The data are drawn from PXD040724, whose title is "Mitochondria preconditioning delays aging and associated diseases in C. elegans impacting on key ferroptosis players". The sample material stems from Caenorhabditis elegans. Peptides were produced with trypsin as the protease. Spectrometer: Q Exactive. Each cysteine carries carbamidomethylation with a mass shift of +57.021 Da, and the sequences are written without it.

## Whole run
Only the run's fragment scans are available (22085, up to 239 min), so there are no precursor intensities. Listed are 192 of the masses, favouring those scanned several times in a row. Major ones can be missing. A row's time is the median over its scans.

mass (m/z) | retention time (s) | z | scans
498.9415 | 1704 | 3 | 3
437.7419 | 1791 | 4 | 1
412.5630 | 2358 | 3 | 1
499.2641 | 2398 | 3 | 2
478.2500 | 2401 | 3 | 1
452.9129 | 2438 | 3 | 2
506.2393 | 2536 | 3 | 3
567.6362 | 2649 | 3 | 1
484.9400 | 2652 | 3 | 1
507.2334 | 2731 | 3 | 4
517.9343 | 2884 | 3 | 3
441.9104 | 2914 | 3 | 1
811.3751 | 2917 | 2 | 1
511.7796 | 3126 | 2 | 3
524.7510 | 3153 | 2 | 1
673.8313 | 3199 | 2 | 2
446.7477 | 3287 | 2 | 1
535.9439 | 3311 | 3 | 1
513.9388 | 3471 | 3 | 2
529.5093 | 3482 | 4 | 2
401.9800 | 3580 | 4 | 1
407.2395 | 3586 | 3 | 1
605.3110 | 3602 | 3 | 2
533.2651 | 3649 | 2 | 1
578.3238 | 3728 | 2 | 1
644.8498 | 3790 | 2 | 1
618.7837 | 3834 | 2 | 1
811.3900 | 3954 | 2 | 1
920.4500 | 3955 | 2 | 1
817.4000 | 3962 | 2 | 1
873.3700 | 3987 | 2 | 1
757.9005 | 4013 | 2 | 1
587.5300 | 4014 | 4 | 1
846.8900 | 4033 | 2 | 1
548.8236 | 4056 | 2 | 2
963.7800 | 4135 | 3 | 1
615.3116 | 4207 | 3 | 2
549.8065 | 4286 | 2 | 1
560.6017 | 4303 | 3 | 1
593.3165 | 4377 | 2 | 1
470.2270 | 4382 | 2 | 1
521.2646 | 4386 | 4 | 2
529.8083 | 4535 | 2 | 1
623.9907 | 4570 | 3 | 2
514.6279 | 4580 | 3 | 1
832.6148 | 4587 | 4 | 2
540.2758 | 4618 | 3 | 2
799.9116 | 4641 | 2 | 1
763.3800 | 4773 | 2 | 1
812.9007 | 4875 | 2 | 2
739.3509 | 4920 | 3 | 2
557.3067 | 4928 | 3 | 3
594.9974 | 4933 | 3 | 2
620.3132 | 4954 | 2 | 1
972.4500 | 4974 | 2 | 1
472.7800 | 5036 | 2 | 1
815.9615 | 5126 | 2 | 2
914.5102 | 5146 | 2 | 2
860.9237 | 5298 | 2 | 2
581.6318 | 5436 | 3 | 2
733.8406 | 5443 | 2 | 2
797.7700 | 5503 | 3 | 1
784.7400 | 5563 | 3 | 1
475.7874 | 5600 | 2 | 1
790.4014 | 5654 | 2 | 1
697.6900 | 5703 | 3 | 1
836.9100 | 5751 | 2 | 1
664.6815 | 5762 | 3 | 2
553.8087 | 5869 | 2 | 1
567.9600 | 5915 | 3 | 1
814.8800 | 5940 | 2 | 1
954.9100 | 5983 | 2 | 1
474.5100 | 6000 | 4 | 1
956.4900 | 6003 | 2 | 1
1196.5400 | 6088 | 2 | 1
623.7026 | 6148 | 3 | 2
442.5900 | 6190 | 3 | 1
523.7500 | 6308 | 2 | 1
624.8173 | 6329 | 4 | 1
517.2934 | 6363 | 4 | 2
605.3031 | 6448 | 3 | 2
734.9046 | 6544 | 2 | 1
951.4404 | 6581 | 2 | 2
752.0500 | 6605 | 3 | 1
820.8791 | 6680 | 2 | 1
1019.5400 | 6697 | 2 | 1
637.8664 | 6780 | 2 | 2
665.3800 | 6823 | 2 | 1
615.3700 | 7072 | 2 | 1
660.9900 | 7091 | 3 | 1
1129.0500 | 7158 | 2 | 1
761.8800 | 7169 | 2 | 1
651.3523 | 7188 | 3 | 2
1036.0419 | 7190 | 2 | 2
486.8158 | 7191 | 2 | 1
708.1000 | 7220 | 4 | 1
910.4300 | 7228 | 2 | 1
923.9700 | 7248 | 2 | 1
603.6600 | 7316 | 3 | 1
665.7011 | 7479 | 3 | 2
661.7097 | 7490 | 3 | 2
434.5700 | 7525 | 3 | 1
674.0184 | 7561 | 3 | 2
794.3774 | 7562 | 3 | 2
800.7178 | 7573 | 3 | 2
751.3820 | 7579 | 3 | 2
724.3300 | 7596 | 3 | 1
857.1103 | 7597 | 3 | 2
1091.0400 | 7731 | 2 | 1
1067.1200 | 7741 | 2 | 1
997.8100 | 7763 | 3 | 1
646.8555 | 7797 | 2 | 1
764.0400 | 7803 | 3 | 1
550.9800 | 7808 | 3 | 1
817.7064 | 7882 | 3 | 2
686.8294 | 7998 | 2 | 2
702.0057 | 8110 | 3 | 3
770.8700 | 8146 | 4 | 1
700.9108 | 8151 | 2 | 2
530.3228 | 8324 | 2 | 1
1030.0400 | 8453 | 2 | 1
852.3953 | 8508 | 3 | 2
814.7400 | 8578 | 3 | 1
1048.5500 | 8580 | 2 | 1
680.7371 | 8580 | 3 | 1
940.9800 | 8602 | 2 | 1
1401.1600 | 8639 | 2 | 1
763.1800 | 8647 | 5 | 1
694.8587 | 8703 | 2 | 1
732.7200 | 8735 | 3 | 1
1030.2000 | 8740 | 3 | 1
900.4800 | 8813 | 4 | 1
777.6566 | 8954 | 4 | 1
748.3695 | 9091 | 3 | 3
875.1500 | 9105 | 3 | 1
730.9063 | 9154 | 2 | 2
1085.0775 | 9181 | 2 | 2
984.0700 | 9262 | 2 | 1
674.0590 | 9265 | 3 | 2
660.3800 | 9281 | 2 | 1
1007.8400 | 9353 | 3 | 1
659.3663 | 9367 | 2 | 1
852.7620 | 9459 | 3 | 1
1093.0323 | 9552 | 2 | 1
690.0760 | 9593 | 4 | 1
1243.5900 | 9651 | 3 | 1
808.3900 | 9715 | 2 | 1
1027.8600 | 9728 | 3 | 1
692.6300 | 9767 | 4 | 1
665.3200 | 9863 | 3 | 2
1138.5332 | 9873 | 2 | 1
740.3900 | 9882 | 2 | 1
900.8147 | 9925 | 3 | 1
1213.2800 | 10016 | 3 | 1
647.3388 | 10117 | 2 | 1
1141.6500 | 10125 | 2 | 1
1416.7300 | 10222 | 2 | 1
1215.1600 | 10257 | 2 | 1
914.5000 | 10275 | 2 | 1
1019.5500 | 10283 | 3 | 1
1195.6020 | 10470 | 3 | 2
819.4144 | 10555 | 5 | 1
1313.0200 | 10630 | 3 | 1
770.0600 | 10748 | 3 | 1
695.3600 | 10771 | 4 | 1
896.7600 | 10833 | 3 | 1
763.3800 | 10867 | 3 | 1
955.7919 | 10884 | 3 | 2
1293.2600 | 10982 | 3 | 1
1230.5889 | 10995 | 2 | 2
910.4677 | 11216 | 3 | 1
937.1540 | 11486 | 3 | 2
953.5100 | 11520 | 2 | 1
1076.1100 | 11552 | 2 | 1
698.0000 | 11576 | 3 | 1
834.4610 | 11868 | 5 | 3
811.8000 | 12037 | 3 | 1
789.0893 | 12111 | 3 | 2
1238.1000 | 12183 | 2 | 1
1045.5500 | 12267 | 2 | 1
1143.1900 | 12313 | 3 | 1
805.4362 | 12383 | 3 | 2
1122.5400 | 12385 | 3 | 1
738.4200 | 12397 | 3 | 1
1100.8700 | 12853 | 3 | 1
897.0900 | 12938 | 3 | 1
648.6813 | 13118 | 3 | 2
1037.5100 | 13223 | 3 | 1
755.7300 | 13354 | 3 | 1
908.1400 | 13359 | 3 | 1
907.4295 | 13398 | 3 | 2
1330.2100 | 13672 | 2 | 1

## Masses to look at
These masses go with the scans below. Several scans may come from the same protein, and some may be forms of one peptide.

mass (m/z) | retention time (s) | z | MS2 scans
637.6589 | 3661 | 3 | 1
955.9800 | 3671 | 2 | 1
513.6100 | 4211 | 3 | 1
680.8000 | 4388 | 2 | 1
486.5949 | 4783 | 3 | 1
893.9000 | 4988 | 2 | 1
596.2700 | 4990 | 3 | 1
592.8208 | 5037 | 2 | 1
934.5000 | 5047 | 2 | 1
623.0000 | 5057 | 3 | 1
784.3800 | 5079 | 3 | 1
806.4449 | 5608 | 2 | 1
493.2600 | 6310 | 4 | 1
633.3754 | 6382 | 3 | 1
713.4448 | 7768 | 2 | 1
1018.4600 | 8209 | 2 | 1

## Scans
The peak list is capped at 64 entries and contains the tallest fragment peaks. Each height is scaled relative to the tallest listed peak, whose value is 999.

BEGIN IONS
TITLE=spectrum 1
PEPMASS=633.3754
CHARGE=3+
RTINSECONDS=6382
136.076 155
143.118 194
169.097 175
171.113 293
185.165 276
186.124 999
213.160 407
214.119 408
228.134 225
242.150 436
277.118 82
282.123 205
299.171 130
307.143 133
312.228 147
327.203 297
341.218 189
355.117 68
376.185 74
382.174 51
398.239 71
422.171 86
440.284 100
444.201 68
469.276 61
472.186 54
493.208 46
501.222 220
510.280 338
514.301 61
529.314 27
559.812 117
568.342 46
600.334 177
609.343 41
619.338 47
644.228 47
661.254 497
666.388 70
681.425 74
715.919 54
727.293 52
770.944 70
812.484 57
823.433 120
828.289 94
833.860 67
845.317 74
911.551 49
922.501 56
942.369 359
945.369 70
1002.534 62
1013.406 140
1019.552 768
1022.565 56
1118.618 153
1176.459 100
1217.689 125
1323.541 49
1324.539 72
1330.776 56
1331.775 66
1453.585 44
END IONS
Labelled peaks: 619.34 -> y5 | 823.43 -> y7 +GF | 922.50 -> y8 +V | 1019.55 -> y9 +P | 510.28 -> y9 2+ | 1118.62 -> y10 +V | 559.81 -> y10 2+ | 1217.69 -> y11 +V | 609.34 -> y11 2+ | 1330.78 -> y12 +I | 171.11 -> b2 +VA | 242.15 -> b3 +A | 341.22 -> b4 +V | 469.28 -> b5 +Q | 568.34 -> b6 +V | 681.43 -> b7 +I | 1002.53 -> y9-NH3 | 770.94 -> y14-NH3 2+ | 143.12 -> a2 | 299.17 -> AVQ internal | 312.23 -> VIV internal | 327.20 -> VQV internal | 398.24 -> AVQV internal | 440.28 -> VQVI internal | 529.31 -> PVGFK internal | 1331.78 -> y12 iso1
Call: VAAVQVIVVPVGFKTENK (0.99)

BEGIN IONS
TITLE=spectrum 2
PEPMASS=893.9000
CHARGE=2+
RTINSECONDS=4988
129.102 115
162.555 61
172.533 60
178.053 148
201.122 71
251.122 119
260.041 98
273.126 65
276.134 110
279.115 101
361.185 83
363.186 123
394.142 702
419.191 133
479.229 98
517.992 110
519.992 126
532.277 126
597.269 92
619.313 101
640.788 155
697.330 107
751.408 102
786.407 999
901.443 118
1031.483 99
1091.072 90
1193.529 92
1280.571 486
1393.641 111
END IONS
Labelled peaks: 361.19 -> y3 +GER | 786.41 -> y7 | 901.44 -> y8 +D | 1193.53 -> y10 +YE | 597.27 -> y10 2+ | 1280.57 -> y11 +S | 640.79 -> y11 2+ | 1393.64 -> y12 +I | 697.33 -> y12 2+ | 279.12 -> b2 +MF | 394.14 -> b3 +D | 251.12 -> a2 | 201.12 -> IS internal
Call: MFDISYEDPAKEGER (0.99)

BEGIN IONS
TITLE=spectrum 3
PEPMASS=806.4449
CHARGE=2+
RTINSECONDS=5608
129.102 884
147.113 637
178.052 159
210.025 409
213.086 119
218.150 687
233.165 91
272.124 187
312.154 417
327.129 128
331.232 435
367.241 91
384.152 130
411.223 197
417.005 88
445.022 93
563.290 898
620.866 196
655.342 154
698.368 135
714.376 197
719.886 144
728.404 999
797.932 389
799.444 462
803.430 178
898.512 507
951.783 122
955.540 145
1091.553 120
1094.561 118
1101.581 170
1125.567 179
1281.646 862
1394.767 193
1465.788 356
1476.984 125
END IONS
Labelled peaks: 147.11 -> y1 +K | 218.15 -> y2 +A | 331.23 -> y3 +L | 714.38 -> y7 | 728.40 -> y13 2+ | 367.24 -> b4 | 799.44 -> b7 +RFE | 898.51 -> b8 +V | 955.54 -> b9 +G | 1281.65 -> b12 +PND | 1394.77 -> b13 +L | 1465.79 -> b14 +A | 719.89 -> y13-NH3 2+ | 129.10 -> a2 | 797.93 -> p-NH3 2+ | 327.13 -> PND internal | 384.15 -> GPND internal
Call: GVPIRFEVGPNDLAK (0.99)

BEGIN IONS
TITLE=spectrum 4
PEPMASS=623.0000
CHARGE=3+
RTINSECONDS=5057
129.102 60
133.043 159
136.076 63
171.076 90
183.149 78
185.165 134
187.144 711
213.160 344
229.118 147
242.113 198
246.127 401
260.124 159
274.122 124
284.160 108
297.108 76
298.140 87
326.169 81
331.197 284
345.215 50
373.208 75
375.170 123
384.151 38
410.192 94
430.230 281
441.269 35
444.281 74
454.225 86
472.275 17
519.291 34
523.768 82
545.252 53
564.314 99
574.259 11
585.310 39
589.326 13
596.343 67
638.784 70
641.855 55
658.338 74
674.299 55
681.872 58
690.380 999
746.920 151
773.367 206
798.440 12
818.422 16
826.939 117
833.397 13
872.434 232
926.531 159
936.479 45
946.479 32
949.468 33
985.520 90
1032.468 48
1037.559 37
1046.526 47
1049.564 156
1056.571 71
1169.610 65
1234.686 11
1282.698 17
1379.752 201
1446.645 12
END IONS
Labelled peaks: 331.20 -> y3 +PSK | 444.28 -> y4 +L | 926.53 -> y8 | 1169.61 -> y10 +DQ | 1282.70 -> y11 +L | 641.86 -> y11 2+ | 1379.75 -> y12 +P | 690.38 -> y12 2+ | 746.92 -> y13 2+ +I | 826.94 -> y14 2+ +C | 589.33 -> y15 3+ +L | 375.17 -> b3 +TLC | 585.31 -> b5 +IP | 129.10 -> y1-H2O | 1037.56 -> y9-NH3 | 519.29 -> y9-NH3 2+ | 681.87 -> y12-NH3 2+ | 818.42 -> y14-NH3 2+ | 187.14 -> a2 | 229.12 -> LD internal | 246.13 -> LC-CO internal | 274.12 -> LC internal | 326.17 -> PLD internal | 596.34 -> PKQEL internal | 133.04 -> Imm-C(cam)
Call: TLCIPLDQPKQELPSK (0.90)
Probable co-eluting peptide: TSALVDLDPEGK (2+), giving 260.12 -> b3 | 373.21 -> b4 | 430.23 -> y4 | 472.28 -> b5 | 658.34 -> y6 | 773.37 -> y7 | 872.43 -> y8 | 985.52 -> y9

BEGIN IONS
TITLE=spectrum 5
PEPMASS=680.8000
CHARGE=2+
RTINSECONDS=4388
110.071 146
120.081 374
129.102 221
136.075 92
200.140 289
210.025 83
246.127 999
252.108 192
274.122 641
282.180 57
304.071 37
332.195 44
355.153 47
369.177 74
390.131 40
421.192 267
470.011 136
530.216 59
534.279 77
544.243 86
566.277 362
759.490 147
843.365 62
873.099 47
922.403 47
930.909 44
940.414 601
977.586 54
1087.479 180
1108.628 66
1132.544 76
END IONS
Labelled peaks: 332.20 -> y3 +NAK | 843.37 -> y7 | 940.41 -> y8 +P | 1087.48 -> y9 +F | 544.24 -> y9 2+ | 274.12 -> b2 +CL | 421.19 -> b3 +F | 129.10 -> y1-H2O | 200.14 -> y2-H2O | 922.40 -> y8-H2O | 246.13 -> a2 | 120.08 -> Imm-F | 136.08 -> Imm-Y
Call: CLFPSCTYNAK (0.90)
Probable co-eluting peptide: GGHMFAPLKVFR (2+), giving 252.11 -> b3 | 530.22 -> b5 | 759.49 -> y6 | 977.59 -> y8 | 1108.63 -> y9

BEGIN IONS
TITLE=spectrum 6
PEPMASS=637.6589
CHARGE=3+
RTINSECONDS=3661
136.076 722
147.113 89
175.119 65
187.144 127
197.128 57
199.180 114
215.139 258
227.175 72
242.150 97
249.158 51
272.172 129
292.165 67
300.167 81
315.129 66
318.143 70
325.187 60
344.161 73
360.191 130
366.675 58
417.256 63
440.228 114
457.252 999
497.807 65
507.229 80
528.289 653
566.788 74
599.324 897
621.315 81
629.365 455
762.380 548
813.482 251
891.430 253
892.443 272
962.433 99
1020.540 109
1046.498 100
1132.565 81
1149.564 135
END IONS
Labelled peaks: 175.12 -> y1 +R | 457.25 -> y4 +PNA | 528.29 -> y5 +A | 599.32 -> y6 +A | 300.17 -> y6 2+ | 762.38 -> y7 +Y | 891.43 -> y8 +E | 215.14 -> b2 +LT | 1020.54 -> b9 | 1149.56 -> b10 +E | 440.23 -> y4-NH3 | 197.13 -> b2-H2O | 360.19 -> b3-H2O | 1132.57 -> b10-NH3 | 566.79 -> b10-NH3 2+ | 187.14 -> a2 | 292.17 -> YK internal | 315.13 -> GQE internal | 136.08 -> Imm-Y
Call: LTYKEVTGQEYAAPNAR (0.90)

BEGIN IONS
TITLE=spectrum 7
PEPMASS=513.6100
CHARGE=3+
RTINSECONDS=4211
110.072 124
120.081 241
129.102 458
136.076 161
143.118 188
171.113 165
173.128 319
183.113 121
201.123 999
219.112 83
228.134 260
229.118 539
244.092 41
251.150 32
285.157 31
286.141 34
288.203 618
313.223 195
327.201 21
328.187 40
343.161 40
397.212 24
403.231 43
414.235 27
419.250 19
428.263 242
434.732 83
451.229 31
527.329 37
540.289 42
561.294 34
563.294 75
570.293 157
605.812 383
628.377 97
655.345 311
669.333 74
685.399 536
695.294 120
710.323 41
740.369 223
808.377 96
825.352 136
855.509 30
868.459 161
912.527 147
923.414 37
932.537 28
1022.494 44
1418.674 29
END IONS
Labelled peaks: 288.20 -> y2 +LR | 403.23 -> y3 +D | 540.29 -> y4 +H | 669.33 -> y5 +E | 740.37 -> y6 +A | 868.46 -> y7 +K | 434.73 -> y7 2+ | 570.29 -> y10 2+ +DGV | 605.81 -> y11 2+ +A | 655.35 -> y12 2+ +V | 229.12 -> b2 +DL | 328.19 -> b3 +V | 561.29 -> y10-H2O 2+ | 201.12 -> a2 | 143.12 -> VA-CO internal | 171.11 -> VA internal | 244.09 -> ADG internal | 286.14 -> VAD internal | 343.16 -> VADG internal | 110.07 -> Imm-H
Call: DLVADGVKAEHDLR with an M+1 precursor (0.99)

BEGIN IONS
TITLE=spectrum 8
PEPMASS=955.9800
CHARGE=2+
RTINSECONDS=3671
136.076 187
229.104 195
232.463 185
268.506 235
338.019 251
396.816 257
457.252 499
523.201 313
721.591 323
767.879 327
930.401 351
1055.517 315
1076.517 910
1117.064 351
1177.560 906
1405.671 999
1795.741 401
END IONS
Labelled peaks: 457.25 -> y4 | 1076.52 -> y10 | 1177.56 -> y11 +T | 1405.67 -> y13 +EV | 767.88 -> b14-NH3 2+ | 136.08 -> Imm-Y
Call: LTYKEVTGQEYAAPNAR (0.90)

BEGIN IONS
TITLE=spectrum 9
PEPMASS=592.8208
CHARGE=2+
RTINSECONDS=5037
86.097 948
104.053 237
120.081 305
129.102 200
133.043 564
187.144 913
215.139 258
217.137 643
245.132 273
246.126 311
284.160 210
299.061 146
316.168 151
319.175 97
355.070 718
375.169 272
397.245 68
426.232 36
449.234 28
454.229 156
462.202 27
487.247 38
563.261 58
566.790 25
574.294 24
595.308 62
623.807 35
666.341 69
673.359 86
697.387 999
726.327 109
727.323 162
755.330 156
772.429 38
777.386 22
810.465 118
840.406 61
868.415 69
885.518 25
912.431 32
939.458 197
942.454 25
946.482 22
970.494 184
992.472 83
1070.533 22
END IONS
Relative to scan 4, the neutral mass is about 682.35 Da lighter. Shared peaks include that scan's b3. Shifted by that mass: scan 4's y10 to 487.25 (y4 here), y12 to 697.39 (y6 here).
Labelled peaks: 487.25 -> y4 | 697.39 -> y6 +PL | 810.47 -> y7 +I | 970.49 -> y8 +C | 215.14 -> b2 +TL | 375.17 -> b3 +C | 129.10 -> y1-H2O | 187.14 -> a2 | 454.23 -> PLDQ internal | 86.10 -> Imm-L/I | 133.04 -> Imm-C(cam)
Call: TLCIPLDQPK (0.90)

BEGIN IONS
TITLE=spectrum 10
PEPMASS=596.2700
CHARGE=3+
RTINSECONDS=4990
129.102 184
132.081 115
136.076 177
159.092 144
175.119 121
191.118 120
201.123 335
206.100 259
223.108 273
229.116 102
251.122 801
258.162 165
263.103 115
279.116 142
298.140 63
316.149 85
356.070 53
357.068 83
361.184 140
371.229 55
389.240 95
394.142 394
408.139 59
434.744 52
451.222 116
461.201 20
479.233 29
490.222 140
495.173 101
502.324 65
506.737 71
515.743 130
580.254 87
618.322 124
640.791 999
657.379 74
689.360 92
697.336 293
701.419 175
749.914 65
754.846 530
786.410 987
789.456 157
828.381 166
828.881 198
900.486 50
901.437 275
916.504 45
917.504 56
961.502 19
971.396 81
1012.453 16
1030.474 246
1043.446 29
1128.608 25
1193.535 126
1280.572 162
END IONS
Same neutral mass as scan 2, in a different charge state and at about the same time. Recurring here: that scan's b3, y3, y7, y8, y10, y11, y11 2+ and y12 2+.
Labelled peaks: 175.12 -> y1 +R | 361.18 -> y3 +GE | 490.22 -> y4 +E | 618.32 -> y5 +K | 689.36 -> y6 +A | 786.41 -> y7 +P | 901.44 -> y8 +D | 451.22 -> y8 2+ | 1030.47 -> y9 +E | 515.74 -> y9 2+ | 1193.54 -> y10 +Y | 1280.57 -> y11 +S | 640.79 -> y11 2+ | 697.34 -> y12 2+ +I | 754.85 -> y13 2+ +D | 828.38 -> y14 2+ +F | 279.12 -> b2 +MF | 394.14 -> b3 +D | 506.74 -> y9-H2O 2+ | 251.12 -> a2 | 201.12 -> IS internal | 229.12 -> DI internal | 263.10 -> FD internal | 298.14 -> DIS-H2O internal | 316.15 -> DIS internal | 408.14 -> YED internal | 495.17 -> SYED internal | 136.08 -> Imm-Y | 828.88 -> y14 2+ iso1
Call: MFDISYEDPAKEGER (0.99)
Probable co-eluting peptide: WVKLEPNQSAQILEK (3+), giving 389.24 -> y3 | 502.32 -> y4 | 701.42 -> y6 | 916.50 -> y8

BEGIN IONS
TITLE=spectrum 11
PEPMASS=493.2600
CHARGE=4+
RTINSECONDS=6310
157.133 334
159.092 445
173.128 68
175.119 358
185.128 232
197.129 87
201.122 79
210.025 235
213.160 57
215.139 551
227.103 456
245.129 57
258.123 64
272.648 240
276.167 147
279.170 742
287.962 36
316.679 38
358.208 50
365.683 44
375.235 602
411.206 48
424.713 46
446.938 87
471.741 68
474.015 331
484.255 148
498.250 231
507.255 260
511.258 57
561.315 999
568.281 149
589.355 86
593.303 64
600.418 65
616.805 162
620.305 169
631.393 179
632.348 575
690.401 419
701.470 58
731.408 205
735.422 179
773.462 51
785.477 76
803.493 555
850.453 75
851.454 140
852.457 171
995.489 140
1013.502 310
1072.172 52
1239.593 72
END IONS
Labelled peaks: 175.12 -> y1 +R | 276.17 -> y2 +T | 375.24 -> y3 +V | 561.32 -> y4 +W | 632.35 -> y5 +A | 316.68 -> y5 2+ | 731.41 -> y6 +V | 471.74 -> b8 2+ | 1013.50 -> b9 +A | 507.26 -> b9 2+ | 1239.59 -> b11 +PE | 620.31 -> b11 2+ | 358.21 -> y3-NH3 | 272.65 -> y4-NH3 2+ | 995.49 -> b9-H2O | 498.25 -> b9-H2O 2+ | 157.13 -> IA-CO internal | 173.13 -> VT-CO internal | 185.13 -> IA internal | 201.12 -> VT internal | 227.10 -> PE internal | 258.12 -> AW internal | 159.09 -> Imm-W
Call: EKTHIADFAPEVAWVTR (0.99)

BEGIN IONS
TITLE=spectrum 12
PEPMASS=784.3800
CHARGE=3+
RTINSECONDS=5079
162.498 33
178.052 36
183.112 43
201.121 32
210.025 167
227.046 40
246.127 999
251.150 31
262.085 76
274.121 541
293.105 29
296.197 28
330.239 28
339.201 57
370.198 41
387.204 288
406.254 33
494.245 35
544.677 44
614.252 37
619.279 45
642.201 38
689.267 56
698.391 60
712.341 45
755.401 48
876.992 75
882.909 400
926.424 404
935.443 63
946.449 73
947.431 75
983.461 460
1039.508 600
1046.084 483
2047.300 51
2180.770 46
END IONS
Labelled peaks: 935.44 -> y7 | 882.91 -> y14 2+ | 926.42 -> y15 2+ +S | 1039.51 -> y17 2+ +IL | 274.12 -> b2 +CI | 387.20 -> b3 +I | 246.13 -> a2
Call: CIILSPFCGRPDCEEEIKK (0.90)

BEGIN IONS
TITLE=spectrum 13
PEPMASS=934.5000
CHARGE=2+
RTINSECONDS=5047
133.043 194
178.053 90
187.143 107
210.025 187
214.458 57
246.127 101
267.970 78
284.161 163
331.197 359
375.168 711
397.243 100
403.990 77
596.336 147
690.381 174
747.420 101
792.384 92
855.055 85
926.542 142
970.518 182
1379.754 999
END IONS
Labelled peaks: 331.20 -> y3 +PSK | 926.54 -> y8 | 1379.75 -> y12 | 690.38 -> y12 2+ | 375.17 -> b3 +TLC | 187.14 -> a2 | 596.34 -> PKQEL internal | 133.04 -> Imm-C(cam)
Call: TLCIPLDQPKQELPSK with an M+1 precursor (0.90)

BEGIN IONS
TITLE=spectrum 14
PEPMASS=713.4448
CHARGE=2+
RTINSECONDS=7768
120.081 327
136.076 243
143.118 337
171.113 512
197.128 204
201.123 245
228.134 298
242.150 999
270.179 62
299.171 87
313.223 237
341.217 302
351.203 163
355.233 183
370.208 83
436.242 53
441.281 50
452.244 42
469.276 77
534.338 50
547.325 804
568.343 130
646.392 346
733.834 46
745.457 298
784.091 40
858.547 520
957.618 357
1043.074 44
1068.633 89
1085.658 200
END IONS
Against scan 1, this peptide measures about 472.23 Da lighter. Shared peaks include that scan's b2, b3, b4, b5 and b6. Shifted by that mass: that scan's y7 to 351.20 (y3 here), y9 to 547.33 (y5 here), y10 to 646.39 (y6 here), y11 to 745.46 (y7 here), y12 to 858.55 (y8 here).
Labelled peaks: 351.20 -> y3 +GFK | 547.33 -> y5 +PV | 646.39 -> y6 +V | 745.46 -> y7 +V | 858.55 -> y8 +I | 957.62 -> y9 +V | 1085.66 -> y10 +Q | 171.11 -> b2 +VA | 242.15 -> b3 +A | 341.22 -> b4 +V | 469.28 -> b5 +Q | 568.34 -> b6 +V | 1068.63 -> y10-NH3 | 452.24 -> b5-NH3 | 143.12 -> a2 | 313.22 -> a4 | 441.28 -> a5 | 197.13 -> VP internal | 228.13 -> VQ internal | 299.17 -> AVQ internal | 370.21 -> AAVQ internal | 120.08 -> Imm-F
Call: VAAVQVIVVPVGFK (0.99)

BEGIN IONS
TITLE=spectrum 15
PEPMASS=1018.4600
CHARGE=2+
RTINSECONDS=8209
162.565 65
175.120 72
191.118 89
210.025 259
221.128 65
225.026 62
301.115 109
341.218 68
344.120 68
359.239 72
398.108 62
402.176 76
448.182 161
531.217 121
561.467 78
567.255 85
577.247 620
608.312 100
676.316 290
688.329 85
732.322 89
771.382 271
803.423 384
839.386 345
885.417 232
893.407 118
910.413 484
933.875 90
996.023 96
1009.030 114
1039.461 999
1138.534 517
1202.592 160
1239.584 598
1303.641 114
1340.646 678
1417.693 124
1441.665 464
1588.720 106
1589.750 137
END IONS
Labelled peaks: 175.12 -> y1 +R | 577.25 -> y5 | 676.32 -> y6 +V | 839.39 -> y7 +Y | 910.41 -> y8 +A | 1039.46 -> y9 +E | 1138.53 -> y10 +V | 1239.58 -> y11 +T | 1340.65 -> y12 +T | 1441.67 -> y13 +T | 1588.72 -> y14 +F | 448.18 -> b5 | 893.41 -> y8-NH3 | 191.12 -> a2 | 301.12 -> AGGD internal
Call: FAGGDFTTTVEAYVACNGR (0.99)

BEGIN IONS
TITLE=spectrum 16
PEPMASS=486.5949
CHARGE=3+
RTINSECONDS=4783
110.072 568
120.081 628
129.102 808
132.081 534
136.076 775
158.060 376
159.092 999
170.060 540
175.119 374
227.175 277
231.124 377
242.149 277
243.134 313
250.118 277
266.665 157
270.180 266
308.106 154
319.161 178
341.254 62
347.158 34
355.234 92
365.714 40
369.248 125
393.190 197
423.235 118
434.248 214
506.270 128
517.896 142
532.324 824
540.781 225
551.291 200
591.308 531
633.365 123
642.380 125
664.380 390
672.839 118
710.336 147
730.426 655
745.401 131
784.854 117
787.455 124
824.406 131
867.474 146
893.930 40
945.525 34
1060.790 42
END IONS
Labelled peaks: 175.12 -> y1 +R | 532.32 -> y4 +PFL | 266.67 -> y4 2+ | 633.37 -> y5 +T | 730.43 -> y6 +P | 365.71 -> y6 2+ | 867.47 -> y7 +H | 434.25 -> y7 2+ | 710.34 -> b5-H2O | 110.07 -> Imm-H | 120.08 -> Imm-F | 159.09 -> Imm-W
Call: WEFKHPTPFLR (0.99)

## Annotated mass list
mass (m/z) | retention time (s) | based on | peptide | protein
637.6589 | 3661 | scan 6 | LTYKEVTGQEYAAPNAR | pars-1
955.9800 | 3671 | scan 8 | LTYKEVTGQEYAAPNAR | pars-1
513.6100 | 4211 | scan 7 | DLVADGVKAEHDLR with an M+1 precursor | pars-1
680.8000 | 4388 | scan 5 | CLFPSCTYNAK | pars-1
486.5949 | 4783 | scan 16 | WEFKHPTPFLR | pars-1
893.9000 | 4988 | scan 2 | MFDISYEDPAKEGER | pars-1
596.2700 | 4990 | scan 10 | MFDISYEDPAKEGER | pars-1
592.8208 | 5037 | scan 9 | TLCIPLDQPK | pars-1
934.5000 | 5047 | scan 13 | TLCIPLDQPKQELPSK with an M+1 precursor | pars-1
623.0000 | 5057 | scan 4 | TLCIPLDQPKQELPSK | pars-1
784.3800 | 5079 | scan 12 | CIILSPFCGRPDCEEEIKK | pars-1
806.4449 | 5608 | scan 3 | GVPIRFEVGPNDLAK | pars-1
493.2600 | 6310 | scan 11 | EKTHIADFAPEVAWVTR | pars-1
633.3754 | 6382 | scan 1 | VAAVQVIVVPVGFKTENK | pars-1
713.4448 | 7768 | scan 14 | VAAVQVIVVPVGFK | pars-1
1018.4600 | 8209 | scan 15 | FAGGDFTTTVEAYVACNGR | pars-1

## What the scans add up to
- Scans 1, 2, 3, 4, 5, 6, 7, 8, 9, 10, 11, 12, 13, 14, 15 and 16: 13 peptides of proline--tRNA ligase (pars-1, Q22620). These scans cover residues 44-60, 165-181, 228-238, 291-309, 326-340, 374-391, 404-417, 433-447, 512-530 and 546-572 of its 581 residues.